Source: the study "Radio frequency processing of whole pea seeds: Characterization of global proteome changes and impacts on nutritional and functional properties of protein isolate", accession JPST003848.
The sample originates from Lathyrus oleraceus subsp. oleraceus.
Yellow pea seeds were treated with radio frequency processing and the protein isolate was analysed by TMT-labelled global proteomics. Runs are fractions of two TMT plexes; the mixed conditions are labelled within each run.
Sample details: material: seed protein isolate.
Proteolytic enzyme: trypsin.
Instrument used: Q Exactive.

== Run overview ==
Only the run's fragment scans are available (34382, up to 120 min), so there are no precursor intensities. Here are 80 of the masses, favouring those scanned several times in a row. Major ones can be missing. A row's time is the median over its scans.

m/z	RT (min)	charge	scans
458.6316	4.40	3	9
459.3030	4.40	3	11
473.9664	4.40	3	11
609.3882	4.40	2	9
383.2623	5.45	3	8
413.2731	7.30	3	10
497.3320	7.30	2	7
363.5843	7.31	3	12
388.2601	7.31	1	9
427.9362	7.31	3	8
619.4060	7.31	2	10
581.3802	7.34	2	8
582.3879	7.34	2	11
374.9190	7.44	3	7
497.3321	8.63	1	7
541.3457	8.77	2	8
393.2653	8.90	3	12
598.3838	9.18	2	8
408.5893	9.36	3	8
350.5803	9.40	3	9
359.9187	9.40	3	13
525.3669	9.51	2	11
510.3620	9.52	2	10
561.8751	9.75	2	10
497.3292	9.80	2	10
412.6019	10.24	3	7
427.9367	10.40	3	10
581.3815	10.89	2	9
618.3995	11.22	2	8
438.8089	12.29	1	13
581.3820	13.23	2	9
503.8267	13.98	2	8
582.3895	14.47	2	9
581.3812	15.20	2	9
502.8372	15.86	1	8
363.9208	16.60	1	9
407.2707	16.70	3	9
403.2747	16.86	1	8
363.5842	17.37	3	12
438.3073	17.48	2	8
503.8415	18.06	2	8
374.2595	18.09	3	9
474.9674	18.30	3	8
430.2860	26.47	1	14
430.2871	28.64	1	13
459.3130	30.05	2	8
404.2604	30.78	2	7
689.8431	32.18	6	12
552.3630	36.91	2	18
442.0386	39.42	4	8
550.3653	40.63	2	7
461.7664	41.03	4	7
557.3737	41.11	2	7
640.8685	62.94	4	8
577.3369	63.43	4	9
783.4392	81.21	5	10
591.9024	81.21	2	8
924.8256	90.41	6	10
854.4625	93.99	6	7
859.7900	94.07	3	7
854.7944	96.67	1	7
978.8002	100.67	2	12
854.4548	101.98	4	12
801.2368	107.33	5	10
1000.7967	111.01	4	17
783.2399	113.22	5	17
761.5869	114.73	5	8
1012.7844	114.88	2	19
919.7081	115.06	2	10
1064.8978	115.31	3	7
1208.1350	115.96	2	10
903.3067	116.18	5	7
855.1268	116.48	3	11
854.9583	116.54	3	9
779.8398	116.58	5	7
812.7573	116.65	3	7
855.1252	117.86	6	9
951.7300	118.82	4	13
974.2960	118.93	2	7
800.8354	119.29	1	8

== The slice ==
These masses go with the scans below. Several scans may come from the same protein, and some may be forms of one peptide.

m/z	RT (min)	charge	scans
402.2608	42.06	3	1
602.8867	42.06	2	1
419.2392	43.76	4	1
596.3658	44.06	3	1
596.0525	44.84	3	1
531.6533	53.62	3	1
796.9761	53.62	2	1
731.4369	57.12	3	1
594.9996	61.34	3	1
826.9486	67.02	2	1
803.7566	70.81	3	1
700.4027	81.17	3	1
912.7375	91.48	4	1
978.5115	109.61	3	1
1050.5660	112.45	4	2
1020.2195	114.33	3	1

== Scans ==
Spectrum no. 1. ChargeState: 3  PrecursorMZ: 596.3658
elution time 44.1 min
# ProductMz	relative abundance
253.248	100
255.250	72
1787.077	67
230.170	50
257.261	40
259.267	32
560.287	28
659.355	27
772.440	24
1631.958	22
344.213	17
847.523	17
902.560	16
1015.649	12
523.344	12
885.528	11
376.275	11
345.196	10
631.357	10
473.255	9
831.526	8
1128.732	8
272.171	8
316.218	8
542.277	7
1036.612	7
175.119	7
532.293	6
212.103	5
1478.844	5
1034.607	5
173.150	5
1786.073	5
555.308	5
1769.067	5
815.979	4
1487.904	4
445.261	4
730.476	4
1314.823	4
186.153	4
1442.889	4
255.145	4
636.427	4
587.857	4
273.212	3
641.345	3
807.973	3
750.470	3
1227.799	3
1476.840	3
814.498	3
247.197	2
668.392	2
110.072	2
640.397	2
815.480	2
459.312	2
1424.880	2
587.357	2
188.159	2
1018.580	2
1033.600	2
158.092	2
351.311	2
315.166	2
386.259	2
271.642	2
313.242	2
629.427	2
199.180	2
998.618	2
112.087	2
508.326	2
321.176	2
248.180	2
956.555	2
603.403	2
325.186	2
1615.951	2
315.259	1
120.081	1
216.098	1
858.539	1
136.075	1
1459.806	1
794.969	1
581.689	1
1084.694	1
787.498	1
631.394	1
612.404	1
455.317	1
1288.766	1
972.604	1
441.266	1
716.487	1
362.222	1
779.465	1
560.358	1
Fragment ions: y1 175.119; y2 272.171; y3 629.427; y4 730.476; y5 831.526; y6 902.560; y7 1015.649; y7^2 508.326; y8 1128.732; y9 1227.799; y10 1314.823; y11 1442.889; b1 345.196; b2 473.255; b3 560.287; b4 659.355; b5 772.440; b6 885.528; b7 956.555; y1-NH3 158.092; y2-NH3 255.145; y3-NH3 612.404; y5-NH3 814.498; y7-NH3 998.618; y11-H2O 1424.880; b3-H2O 542.277; b4-H2O 641.345; a2 445.261; a3 532.293; a4 631.357; prec 1787.077; int(QSV) 315.166; int(TTK[+229.1629]) 560.358; int(ATTK[+229.1629]) 631.394; Imm-R-NH3 112.087; intact tag 230.170
Putative peptide: [+229.1629]-DQSVLLATTK[+229.1629]PR - 99%

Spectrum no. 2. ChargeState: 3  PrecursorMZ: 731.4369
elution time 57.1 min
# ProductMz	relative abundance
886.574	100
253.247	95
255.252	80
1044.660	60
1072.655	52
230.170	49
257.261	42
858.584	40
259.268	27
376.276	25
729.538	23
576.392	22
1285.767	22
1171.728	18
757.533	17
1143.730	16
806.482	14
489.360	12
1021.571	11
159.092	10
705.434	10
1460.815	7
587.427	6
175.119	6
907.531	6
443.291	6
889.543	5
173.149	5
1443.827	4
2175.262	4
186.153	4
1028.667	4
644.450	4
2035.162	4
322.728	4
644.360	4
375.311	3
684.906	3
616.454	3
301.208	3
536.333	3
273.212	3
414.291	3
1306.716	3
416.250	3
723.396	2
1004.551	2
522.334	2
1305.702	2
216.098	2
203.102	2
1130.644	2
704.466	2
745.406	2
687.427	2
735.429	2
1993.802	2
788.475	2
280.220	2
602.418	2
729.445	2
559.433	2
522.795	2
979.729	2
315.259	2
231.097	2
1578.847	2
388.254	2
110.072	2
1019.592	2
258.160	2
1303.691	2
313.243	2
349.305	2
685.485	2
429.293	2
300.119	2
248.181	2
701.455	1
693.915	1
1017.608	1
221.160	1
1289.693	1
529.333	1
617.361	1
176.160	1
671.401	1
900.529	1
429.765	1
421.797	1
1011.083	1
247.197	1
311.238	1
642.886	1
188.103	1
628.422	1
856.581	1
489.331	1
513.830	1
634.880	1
Fragment ions: y1 376.276; y2 489.360; y3 576.392; y4 705.434; y5 806.482; y6 907.531; y7 1021.571; y9 1306.716; b1 587.427; b2 644.450; b2^2 322.728; b3 757.533; b4 886.574; b5 1072.655; b6 1171.728; b7 1285.767; b8^2 693.915; y4-H2O 687.427; y5-H2O 788.475; y7-NH3 1004.551; y9-NH3 1289.693; b7-NH3^2 634.880; b8-H2O^2 684.906; b9-H2O^2 735.429; a1 559.433; a2 616.454; a3 729.538; a4 858.584; a5 1044.660; a6 1143.730; int(NT-CO) 188.103; int(TT) 203.102; int(NT) 216.098; int(TE) 231.097; Imm-W 159.092; intact tag 230.170
Putative peptide: [+229.1629]-K[+229.1629]GLEWVNTTESLK[+229.1629] - 99%

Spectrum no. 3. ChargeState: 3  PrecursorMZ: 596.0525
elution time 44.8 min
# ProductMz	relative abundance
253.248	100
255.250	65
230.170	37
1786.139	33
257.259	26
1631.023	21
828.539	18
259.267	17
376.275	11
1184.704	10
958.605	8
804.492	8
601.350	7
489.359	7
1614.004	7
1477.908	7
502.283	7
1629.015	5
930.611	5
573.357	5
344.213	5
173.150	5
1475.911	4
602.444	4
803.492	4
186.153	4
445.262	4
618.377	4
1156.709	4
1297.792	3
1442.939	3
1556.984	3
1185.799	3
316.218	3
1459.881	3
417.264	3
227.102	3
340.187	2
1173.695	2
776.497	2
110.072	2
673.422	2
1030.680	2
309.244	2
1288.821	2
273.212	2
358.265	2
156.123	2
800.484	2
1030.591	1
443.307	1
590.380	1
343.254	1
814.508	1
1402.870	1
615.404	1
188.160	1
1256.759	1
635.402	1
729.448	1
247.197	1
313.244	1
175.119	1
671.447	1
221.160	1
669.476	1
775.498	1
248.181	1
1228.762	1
Fragment ions: y1 376.275; y2 489.359; y3 602.444; y5 828.539; y6 1185.799; y8^2 671.447; y9 1442.939; b1 344.213; b2 445.262; b3 502.283; b4 601.350; b5 958.605; b7 1184.704; b8 1297.792; y1-H2O 358.265; a1 316.218; a2 417.264; a4 573.357; a5 930.611; a7 1156.709; prec-NH3^3 590.380; prec 1786.139; intact tag 230.170
Putative peptide: [+229.1629]-NTGVK[+229.1629]PEILK[+229.1629] - 99%

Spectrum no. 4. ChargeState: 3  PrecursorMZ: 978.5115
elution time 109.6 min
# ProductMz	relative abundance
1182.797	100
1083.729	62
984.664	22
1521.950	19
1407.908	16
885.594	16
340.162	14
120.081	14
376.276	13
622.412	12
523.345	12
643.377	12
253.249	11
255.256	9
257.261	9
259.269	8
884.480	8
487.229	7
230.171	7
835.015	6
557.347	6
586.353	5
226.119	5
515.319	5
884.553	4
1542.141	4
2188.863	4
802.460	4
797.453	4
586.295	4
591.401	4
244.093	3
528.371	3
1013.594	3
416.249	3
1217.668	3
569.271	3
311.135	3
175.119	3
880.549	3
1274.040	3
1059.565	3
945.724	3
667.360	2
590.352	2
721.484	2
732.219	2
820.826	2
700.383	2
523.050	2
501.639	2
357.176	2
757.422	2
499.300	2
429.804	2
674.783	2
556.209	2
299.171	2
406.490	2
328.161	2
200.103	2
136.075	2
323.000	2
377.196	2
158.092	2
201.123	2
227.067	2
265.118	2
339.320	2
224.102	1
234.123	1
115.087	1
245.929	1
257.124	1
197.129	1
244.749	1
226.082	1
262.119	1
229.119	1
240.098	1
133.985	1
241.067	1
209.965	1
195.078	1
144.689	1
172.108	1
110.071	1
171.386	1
Fragment ions: y1 175.119; y3 377.196; y8 802.460; y10 1059.565; b1 416.249; b2 515.319; b3 586.353; b4 643.377; b6 797.453; b7 884.480; y1-NH3 158.092; Imm-F 120.081; intact tag 230.171
Putative peptide: [+229.1629]-WVAGPGSIQDLISGFDQEAAAIVMAR with an M+2 precursor - 65%; or [+229.1629]-WVAGPGSIQ[+0.9840]DLISGFDQEAAAIVMAR with an M+1 precursor - 25%
Either deamidation, or the instrument picked a heavier isotope.

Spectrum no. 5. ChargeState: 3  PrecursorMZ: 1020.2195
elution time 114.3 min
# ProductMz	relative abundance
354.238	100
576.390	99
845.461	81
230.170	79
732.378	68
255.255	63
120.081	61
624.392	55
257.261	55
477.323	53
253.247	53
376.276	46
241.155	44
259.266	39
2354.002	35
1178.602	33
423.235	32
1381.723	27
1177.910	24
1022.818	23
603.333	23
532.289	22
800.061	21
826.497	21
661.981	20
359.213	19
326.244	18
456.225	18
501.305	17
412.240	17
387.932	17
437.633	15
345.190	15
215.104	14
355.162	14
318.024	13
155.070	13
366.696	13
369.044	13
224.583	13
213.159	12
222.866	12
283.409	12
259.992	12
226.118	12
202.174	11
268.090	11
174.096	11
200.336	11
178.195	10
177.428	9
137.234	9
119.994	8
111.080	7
Fragment ions: y1 376.276; y2 477.323; y3 624.392; b1 359.213; b3 603.333; b4 732.378; b5 845.461; b8 1178.602; Imm-F 120.081; intact tag 230.170
Putative peptide: [+229.1629]-EPFELFADVDASVLDELLTTFTK[+229.1629] - 90%

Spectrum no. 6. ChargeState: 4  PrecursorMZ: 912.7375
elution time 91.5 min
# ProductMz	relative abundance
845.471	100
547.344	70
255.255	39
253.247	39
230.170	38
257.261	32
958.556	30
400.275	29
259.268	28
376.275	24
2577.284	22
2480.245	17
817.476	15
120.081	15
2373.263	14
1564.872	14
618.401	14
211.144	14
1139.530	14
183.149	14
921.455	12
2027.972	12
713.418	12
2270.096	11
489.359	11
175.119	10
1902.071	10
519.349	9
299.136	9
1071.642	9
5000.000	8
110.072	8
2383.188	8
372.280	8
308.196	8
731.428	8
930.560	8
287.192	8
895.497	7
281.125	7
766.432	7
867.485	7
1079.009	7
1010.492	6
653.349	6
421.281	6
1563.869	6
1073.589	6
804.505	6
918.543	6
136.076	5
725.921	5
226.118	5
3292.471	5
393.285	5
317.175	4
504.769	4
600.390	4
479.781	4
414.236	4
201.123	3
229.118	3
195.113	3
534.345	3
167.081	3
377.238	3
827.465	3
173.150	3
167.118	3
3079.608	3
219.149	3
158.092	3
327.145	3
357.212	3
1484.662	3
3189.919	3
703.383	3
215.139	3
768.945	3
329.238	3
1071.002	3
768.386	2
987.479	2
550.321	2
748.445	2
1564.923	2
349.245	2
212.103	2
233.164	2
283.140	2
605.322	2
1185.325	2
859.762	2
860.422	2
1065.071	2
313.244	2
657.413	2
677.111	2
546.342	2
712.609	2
Fragment ions: y1 175.119; y4 605.322; y5 768.386; y7 1010.492; y8 1139.530; y12^2 921.455; y14 2027.972; y15^2 1079.009; y16 2270.096; y17 2383.188; y18 2480.245; y19 2577.284; y19^3 859.762; b1 287.192; b2 400.275; b3 547.344; b5 731.428; b6 845.471; b7 958.556; b8 1071.642; y1-NH3 158.092; b5-H2O 713.418; b6-H2O 827.465; a2 372.280; a3 519.349; a6 817.476; a7 930.560; int(PP-CO) 167.118; int(IP-CO) 183.149; int(PP) 195.113; int(IP) 211.144; int(PSN-H2O) 281.125; int(PSN) 299.136; int(IPP) 308.196; int(IIPP) 421.281; int(PPLIE) 550.321; int(DK[+229.1629]ET) 703.383; Imm-F 120.081; Imm-Y 136.076; intact tag 230.170
Putative peptide: [+229.1629]-GIFPSNIIPPLIEADK[+229.1629]ETDEQNYLMWR - 99%
Looks chimeric with: [+229.1629]-FFEITPEK[+229.1629]NPQLQDLDIFVNSVEIK[+229.1629], charge 4, m/z 913.52; its peaks: y1 376.275; y2 489.359; y3 618.401; b3 653.349; b4 766.432; y5 804.505; b5 867.485; y6 918.543; b9 1564.872

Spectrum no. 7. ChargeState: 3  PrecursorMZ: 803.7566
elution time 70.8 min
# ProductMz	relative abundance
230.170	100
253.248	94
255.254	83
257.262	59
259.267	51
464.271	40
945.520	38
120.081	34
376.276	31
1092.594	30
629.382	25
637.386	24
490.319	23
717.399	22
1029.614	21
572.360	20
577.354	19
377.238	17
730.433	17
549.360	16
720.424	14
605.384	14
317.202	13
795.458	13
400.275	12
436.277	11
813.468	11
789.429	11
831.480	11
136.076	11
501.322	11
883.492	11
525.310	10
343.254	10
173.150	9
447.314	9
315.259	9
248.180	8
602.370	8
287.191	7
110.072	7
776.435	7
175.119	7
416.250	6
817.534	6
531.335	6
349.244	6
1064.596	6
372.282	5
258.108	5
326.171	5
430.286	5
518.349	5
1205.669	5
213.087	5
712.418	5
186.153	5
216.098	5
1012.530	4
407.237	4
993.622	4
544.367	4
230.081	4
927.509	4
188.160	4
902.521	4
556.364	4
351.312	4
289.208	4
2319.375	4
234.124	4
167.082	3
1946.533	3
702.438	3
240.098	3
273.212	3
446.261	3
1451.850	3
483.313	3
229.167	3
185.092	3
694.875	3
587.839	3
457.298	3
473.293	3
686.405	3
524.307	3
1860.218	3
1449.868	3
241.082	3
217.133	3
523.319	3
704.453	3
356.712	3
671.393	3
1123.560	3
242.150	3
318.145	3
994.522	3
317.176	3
Fragment ions: y1 376.276; y2 490.319; y3 637.386; b1 287.191; b2 400.275; b3 501.322; b4 572.360; b5 629.382; b6 730.433; b7 831.480; b8 945.520; b9 1092.594; b10 1205.669; y2-NH3 473.293; y4-CH4SO 720.424; y5-CH4SO 883.492; y6-CH4SO 1012.530; b3-H2O 483.313; b6-H2O 712.418; b7-H2O 813.468; b8-H2O 927.509; a2 372.282; a4 544.367; a6 702.438; a9 1064.596; Imm-F 120.081; Imm-Y 136.076; intact tag 230.170
Putative peptide: [+229.1629]-GITAGTTNFLQEYM[+15.9949]FNK[+229.1629] - 99%
Looks chimeric with: [+229.1629]-SFIPDLVSAAK[+229.1629], charge 2, m/z 803.49; its peaks: y2 447.314; b2 464.271; y3 518.349; b3 577.354; y4 605.384; y5 704.453; b5 789.429; y6 817.534; b6 902.521; y8 1029.614

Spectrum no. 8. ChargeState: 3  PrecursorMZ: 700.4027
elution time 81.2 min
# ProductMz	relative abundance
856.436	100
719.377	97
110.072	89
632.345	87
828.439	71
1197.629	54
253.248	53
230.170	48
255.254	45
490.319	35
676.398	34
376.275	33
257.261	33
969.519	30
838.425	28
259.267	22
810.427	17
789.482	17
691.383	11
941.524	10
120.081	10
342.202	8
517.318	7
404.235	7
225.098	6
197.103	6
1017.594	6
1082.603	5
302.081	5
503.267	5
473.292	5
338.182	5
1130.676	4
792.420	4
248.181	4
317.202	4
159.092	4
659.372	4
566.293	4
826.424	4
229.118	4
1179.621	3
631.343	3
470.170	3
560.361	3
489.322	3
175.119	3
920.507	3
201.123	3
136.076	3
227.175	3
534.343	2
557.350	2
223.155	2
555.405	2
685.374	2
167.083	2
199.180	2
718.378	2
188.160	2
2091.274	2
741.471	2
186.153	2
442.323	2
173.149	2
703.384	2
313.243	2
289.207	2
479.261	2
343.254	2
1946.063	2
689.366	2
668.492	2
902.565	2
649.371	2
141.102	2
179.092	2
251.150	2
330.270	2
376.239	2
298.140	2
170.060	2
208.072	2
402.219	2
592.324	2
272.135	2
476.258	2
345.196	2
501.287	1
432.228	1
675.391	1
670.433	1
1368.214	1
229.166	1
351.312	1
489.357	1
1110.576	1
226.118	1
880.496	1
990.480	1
Fragment ions: y1 376.275; y2 490.319; y3 676.398; y4 789.482; y5 902.565; y6 1017.594; y7 1130.676; b1 317.202; b2 404.235; b3 517.318; b4 632.345; b5 719.377; b6 856.436; b7 969.519; b8 1082.603; b9 1197.629; y2-NH3 473.292; y3-NH3 659.372; b6-H2O 838.425; b7-H2O^2 476.258; b9-H2O 1179.621; a1 289.207; a2 376.239; a3 489.322; a5 691.383; a6 828.439; a7 941.524; int(SH-CO) 197.103; int(LL-CO) 199.180; int(SL) 201.123; int(HL-CO) 223.155; int(SH) 225.098; int(LL) 227.175; int(LD) 229.118; int(HL) 251.150; int(SHL) 338.182; int(LLD) 342.202; int(HLLD) 479.261; Imm-H 110.072; Imm-W 159.092; intact tag 230.170
Putative peptide: [+229.1629]-SSLDSHLLDLLWNK[+229.1629] - 99%

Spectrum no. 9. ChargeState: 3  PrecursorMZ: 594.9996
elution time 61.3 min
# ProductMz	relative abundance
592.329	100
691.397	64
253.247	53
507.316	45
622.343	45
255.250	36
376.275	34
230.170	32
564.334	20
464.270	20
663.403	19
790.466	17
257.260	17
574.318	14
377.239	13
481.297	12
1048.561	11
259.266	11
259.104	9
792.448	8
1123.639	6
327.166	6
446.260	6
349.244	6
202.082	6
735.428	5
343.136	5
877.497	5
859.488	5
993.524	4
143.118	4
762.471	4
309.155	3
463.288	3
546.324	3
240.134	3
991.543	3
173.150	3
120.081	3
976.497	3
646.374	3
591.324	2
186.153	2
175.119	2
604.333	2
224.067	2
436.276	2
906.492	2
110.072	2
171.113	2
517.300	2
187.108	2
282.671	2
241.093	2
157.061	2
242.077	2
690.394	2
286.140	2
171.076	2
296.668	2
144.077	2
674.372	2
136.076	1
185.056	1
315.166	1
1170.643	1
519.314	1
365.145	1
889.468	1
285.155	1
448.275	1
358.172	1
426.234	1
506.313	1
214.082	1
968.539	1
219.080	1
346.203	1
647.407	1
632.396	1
Fragment ions: y1 376.275; y2 507.316; y3 622.343; y4 735.428; y5 792.448; y6 906.492; y7 993.524; b1 377.239; b2 464.270; b3 592.329; b4 691.397; b5 790.466; b6 877.497; b7 991.543; b8 1048.561; y3-H2O 604.333; y6-NH3 889.468; y7-NH3 976.497; b2-H2O 446.260; b3-H2O 574.318; b4-NH3 674.372; b6-H2O 859.488; a1 349.244; a2 436.276; a3 564.334; a4 663.403; a5 762.471; int(GL-CO) 143.118; int(GL) 171.113; int(VS) 187.108; int(SN) 202.082; int(SNG-H2O) 241.093; int(SNG) 259.104; int(NGL) 285.155; int(GLD) 286.140; int(SQV) 315.166; int(VSNG) 358.172; Imm-F 120.081; intact tag 230.170
Putative peptide: [+229.1629]-FSQVVSNGLDMK[+229.1629] - 99%

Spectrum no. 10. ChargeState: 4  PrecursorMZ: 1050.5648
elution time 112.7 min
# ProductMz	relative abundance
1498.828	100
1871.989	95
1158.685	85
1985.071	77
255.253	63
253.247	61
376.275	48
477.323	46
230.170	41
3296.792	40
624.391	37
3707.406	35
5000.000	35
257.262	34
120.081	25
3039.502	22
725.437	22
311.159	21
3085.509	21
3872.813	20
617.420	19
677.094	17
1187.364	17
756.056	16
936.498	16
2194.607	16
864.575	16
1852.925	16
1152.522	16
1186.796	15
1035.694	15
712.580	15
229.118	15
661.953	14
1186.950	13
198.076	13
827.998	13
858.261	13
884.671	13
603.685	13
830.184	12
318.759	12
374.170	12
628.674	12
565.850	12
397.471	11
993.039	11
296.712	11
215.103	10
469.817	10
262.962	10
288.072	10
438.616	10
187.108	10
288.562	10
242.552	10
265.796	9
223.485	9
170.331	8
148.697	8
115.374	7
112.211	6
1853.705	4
Fragment ions: y1 376.275; y2 477.323; y3 624.391; y4 725.437; b8 1158.685; b11 1498.828; b14 1871.989; b14^2 936.498; b15 1985.071; b15^2 993.039; int(EPF) 374.170; Imm-F 120.081; intact tag 230.170
Putative peptide: [+229.1629]-TGTGPASK[+229.1629]PNEPFELFADVDASVLDELLTTFTK[+229.1629] with an M+1 precursor - 90%

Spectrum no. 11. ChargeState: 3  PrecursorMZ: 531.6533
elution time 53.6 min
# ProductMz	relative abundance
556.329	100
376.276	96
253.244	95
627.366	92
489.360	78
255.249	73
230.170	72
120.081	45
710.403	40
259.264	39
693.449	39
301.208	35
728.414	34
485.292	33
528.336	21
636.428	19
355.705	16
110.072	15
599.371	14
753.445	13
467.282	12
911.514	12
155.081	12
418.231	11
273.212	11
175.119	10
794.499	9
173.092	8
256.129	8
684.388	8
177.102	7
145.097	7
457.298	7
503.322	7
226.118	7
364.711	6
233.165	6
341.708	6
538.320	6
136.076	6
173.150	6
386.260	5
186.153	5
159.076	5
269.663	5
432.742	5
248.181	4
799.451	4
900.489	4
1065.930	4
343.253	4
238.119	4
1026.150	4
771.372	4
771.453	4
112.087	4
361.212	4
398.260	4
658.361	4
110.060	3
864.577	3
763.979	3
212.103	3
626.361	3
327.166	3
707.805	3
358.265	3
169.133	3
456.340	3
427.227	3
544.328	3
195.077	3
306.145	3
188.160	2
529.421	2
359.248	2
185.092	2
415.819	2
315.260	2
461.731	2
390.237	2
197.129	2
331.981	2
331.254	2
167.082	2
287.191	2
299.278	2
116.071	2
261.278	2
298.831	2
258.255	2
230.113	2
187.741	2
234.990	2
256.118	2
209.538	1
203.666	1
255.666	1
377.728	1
Fragment ions: y1 376.276; y2 489.360; y3 636.428; y4 693.449; y5 794.499; b1 301.208; b2 398.260; b3 485.292; b4 556.329; b5 627.366; b6 728.414; b7 799.451; y1-H2O 358.265; y1-NH3 359.248; b3-H2O 467.282; b4-H2O 538.320; b6-H2O 710.403; a1 273.212; a3 457.298; a4 528.336; a5 599.371; a7 771.453; int(AT-CO) 145.097; int(AT-H2O) 155.081; int(SA) 159.076; int(PS-H2O) 167.082; int(AT) 173.092; int(PS) 185.092; int(SAA-H2O) 212.103; int(SAA) 230.113; int(PSA-H2O) 238.119; int(PSA) 256.129; int(TGF) 306.145; int(PSAA) 327.166; Imm-F 120.081; intact tag 230.170
Putative peptide: [+229.1629]-APSAATATGFLK[+229.1629] - 99%

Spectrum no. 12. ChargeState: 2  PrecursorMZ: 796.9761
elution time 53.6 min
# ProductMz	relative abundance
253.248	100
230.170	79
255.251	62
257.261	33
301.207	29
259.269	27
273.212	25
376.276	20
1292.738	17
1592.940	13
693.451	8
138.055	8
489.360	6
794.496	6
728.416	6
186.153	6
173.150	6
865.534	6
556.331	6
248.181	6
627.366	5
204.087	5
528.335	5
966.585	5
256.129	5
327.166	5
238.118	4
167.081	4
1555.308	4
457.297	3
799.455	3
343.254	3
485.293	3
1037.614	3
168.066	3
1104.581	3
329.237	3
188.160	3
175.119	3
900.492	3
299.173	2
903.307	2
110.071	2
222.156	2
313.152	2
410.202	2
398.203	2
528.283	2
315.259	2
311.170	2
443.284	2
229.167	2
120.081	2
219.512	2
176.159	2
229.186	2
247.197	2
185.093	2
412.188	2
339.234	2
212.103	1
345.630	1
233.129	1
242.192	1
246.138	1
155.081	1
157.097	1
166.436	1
Same neutral mass as scan 11, in a different charge state and at about the same time. Recurring here: scan 11's b4, b5, b6, b7, y1, y2, y4 and y5.
Fragment ions: y1 376.276; y2 489.360; y4 693.451; y5 794.496; y6 865.534; y7 966.585; y8 1037.614; y11 1292.738; b1 301.207; b3 485.293; b4 556.331; b5 627.366; b6 728.416; b7 799.455; b8 900.492; b10 1104.581; a1 273.212; a3 457.297; a4 528.335; prec 1592.940; int(PSA-H2O) 238.118; int(PSA) 256.129; int(PSAA) 327.166; Imm-F 120.081; intact tag 230.170
Putative peptide: [+229.1629]-APSAATATGFLK[+229.1629] - 99%

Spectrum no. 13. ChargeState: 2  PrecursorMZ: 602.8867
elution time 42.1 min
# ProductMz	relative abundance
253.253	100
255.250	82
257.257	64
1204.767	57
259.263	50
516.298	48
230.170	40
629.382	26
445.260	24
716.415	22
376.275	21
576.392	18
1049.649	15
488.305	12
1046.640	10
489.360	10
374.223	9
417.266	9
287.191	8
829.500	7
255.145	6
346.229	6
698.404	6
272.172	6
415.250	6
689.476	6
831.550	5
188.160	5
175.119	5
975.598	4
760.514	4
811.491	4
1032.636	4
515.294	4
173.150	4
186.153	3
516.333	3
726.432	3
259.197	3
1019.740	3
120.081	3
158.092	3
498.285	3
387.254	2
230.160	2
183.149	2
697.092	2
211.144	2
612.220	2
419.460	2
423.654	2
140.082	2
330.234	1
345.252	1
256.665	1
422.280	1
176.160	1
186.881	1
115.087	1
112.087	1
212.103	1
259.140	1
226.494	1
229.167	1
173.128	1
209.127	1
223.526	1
Fragment ions: y1 376.275; y2 489.360; y3 576.392; y4 689.476; y5 760.514; y6 831.550; b1 287.191; b2 374.223; b3 445.260; b4 516.298; b5 629.382; b6 716.415; b7 829.500; b4-H2O 498.285; b6-H2O 698.404; b7-H2O 811.491; a1 259.197; a2 346.229; a3 417.266; a4 488.305; prec 1204.767; intact tag 230.170
Putative peptide: [+229.1629]-GSAALSIK[+229.1629] - 99%

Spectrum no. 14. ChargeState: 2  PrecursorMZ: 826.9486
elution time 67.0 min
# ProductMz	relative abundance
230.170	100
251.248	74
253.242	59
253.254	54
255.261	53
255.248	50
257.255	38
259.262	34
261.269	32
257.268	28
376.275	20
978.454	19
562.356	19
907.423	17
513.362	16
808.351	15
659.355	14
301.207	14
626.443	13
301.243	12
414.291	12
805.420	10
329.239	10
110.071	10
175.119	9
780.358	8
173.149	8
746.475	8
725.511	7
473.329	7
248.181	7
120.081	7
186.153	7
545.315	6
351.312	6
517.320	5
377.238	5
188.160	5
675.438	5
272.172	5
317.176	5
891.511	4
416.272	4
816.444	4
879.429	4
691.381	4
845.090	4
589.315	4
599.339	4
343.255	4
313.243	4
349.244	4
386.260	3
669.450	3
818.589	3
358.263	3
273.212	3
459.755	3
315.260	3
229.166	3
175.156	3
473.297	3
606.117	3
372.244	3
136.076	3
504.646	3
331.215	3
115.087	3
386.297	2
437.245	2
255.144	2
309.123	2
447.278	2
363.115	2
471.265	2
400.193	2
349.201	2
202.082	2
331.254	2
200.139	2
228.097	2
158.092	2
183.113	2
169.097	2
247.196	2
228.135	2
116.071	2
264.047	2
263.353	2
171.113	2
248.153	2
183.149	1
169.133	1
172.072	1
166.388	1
Fragment ions: y1 376.275; y2 562.356; y3 675.438; y4 746.475; b1 329.239; b2 416.272; b3 545.315; b4 659.355; b5 808.351; b6 907.423; b7 978.454; y1-H2O 358.263; a1 301.243; a3 517.320; a5 780.358; a6 879.429; intact tag 230.170
Putative peptide: [+229.1629]-VSENC[+45.9877]VAIWK[+229.1629] - 90%

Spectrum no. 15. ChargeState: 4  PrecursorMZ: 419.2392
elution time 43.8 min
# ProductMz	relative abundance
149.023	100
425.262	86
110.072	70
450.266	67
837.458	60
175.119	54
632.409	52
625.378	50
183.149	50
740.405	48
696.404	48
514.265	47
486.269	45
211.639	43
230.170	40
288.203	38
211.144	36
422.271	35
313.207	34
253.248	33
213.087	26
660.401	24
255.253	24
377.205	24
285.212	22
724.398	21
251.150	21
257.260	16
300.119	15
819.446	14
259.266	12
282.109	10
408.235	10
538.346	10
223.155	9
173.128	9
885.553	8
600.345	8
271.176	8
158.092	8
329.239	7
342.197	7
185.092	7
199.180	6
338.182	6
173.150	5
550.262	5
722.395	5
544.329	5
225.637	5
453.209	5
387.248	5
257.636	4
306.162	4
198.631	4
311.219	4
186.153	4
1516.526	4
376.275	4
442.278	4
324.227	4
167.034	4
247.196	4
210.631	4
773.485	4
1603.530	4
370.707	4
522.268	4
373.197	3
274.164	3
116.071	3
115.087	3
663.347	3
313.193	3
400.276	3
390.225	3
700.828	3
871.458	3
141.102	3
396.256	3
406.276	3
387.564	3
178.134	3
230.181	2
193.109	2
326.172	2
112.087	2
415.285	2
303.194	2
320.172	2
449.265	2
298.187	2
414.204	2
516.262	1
Fragment ions: y1 175.119; y2 288.203; y3 425.262; y4 538.346; y5 625.378; y5^2 313.193; y6 740.405; y6^2 370.707; y7 837.458; y10^3 387.564; b1 377.205; b2 514.265; b2^2 257.636; b3^2 306.162; b4 724.398; y1-NH3 158.092; y2-NH3 271.176; y3-NH3 408.235; y6-H2O 722.395; y7-H2O 819.446; b2-CH4SO 450.266; b4-CH4SO 660.401; b5-CH4SO 773.485; a2 486.269; a4 696.404; int(PL-CO) 183.149; int(PD-CO) 185.092; int(PL) 211.144; int(PD) 213.087; int(LH-CO) 223.155; int(LH) 251.150; int(PDS-H2O) 282.109; int(PDS) 300.119; int(SLH-H2O) 320.172; int(PLL) 324.227; int(LPD) 326.172; int(SLH) 338.182; int(DSLH) 453.209; int(PDSLH) 550.262; int(PDSLHL) 663.347; Imm-H 110.072; Imm-R-NH3 112.087; intact tag 230.170
Putative peptide: [+229.1629]-M[+15.9949]HPLLPDSLHLR - 99%

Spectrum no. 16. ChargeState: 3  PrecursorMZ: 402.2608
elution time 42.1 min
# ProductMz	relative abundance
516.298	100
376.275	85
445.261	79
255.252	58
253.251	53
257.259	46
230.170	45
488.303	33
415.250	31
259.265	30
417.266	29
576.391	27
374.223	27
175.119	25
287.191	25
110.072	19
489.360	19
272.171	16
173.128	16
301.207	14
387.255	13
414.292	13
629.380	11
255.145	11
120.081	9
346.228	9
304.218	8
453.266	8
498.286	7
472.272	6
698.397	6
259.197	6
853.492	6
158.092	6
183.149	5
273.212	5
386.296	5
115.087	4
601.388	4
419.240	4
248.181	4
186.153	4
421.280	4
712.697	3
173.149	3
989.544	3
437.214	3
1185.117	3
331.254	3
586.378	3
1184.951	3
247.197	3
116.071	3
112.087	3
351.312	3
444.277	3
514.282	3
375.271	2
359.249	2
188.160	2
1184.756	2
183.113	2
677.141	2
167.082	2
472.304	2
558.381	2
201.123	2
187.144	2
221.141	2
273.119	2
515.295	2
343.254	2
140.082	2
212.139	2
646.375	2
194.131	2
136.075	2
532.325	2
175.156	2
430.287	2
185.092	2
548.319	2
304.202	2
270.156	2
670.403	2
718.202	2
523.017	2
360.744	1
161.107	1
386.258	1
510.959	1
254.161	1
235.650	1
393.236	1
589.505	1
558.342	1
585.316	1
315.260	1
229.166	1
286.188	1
Same neutral mass as scan 13, in a different charge state and at about the same time. Shared peaks include that scan's b1, b2, b3, b4, b5, y1, y2 and y3.
Fragment ions: y1 376.275; y2 489.360; y3 576.391; b1 287.191; b2 374.223; b3 445.261; b4 516.298; b5 629.380; y1-NH3 359.249; y3-H2O 558.381; b4-H2O 498.286; b6-H2O 698.397; a1 259.197; a2 346.228; a3 417.266; a4 488.303; a5 601.388; int(LS-CO) 173.128; int(LS-H2O) 183.113; int(LS) 201.123; intact tag 230.170
Putative peptide: [+229.1629]-GSAALSIK[+229.1629] - 99%

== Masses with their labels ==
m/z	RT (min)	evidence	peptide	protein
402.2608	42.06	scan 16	[+229.1629]-GSAALSIK[+229.1629]	CAF17 C-terminal domain-containing protein (A0A9D5GW63)
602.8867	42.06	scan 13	[+229.1629]-GSAALSIK[+229.1629]	CAF17 C-terminal domain-containing protein (A0A9D5GW63)
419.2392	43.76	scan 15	[+229.1629]-M[+15.9949]HPLLPDSLHLR	alphaDOX1
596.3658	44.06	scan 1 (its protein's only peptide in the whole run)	[+229.1629]-DQSVLLATTK[+229.1629]PR	60S ribosomal protein L28-2 (A0A9D4XQ49) (rests on one peptide)
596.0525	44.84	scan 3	[+229.1629]-NTGVK[+229.1629]PEILK[+229.1629]	2-oxoglutarate dehydrogenase, mitochondrial (A0A9D4Y1Z3)
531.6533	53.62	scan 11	[+229.1629]-APSAATATGFLK[+229.1629]	2-oxoglutarate dehydrogenase, mitochondrial (A0A9D4Y1Z3)
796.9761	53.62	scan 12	[+229.1629]-APSAATATGFLK[+229.1629]	2-oxoglutarate dehydrogenase, mitochondrial (A0A9D4Y1Z3)
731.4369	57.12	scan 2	[+229.1629]-K[+229.1629]GLEWVNTTESLK[+229.1629]	alphaDOX1
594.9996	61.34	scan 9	[+229.1629]-FSQVVSNGLDMK[+229.1629]	Ribosomal 40S subunit protein S18A (A0A9D4WC46)
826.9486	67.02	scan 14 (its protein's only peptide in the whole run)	[+229.1629]-VSENC[+45.9877]VAIWK[+229.1629]	Chalcone-flavonone isomerase family protein (A0A9D5ABK6) (rests on one peptide)
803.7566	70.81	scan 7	[+229.1629]-GITAGTTNFLQEYM[+15.9949]FNK[+229.1629]	Mitochondrial glycoprotein (A0A9D4XZC5)
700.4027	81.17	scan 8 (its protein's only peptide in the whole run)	[+229.1629]-SSLDSHLLDLLWNK[+229.1629]	Proteasome regulatory particle subunit RPN11 (A0A9D4WMK4) (rests on one peptide)
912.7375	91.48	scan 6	[+229.1629]-GIFPSNIIPPLIEADK[+229.1629]ETDEQNYLMWR	CAF17 C-terminal domain-containing protein (A0A9D5GW63)
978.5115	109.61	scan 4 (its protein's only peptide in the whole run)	[+229.1629]-WVAGPGSIQDLISGFDQEAAAIVMAR with an M+2 precursor (uncertain)	Protein transport protein SEC23 (A0A9D5AY96) (rests on one peptide)
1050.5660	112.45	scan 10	[+229.1629]-TGTGPASK[+229.1629]PNEPFELFADVDASVLDELLTTFTK[+229.1629] with an M+1 precursor	a variant or close relative of CAF17 C-terminal domain-containing protein (A0A9D5GW63)
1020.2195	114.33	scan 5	[+229.1629]-EPFELFADVDASVLDELLTTFTK[+229.1629]	CAF17 C-terminal domain-containing protein (A0A9D5GW63)

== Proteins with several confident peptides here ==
- Scans 2 and 15: 2 peptides of Alpha-dioxygenase PIOX (alphaDOX1, Q5GQ66). These scans cover residues 392-403 and 589-601 of its 643 residues.
- Scans 3, 11 and 12: 2 peptides of 2-oxoglutarate dehydrogenase, mitochondrial (KIW84_035600, A0A9D4Y1Z3). These scans cover residues 593-602 and 989-1000 of its 1023 residues.
- Scans 5, 6, 10, 13 and 16: 4 peptides of CAF17 C-terminal domain-containing protein (KIW84_012080, A0A9D5GW63) or of its close relatives.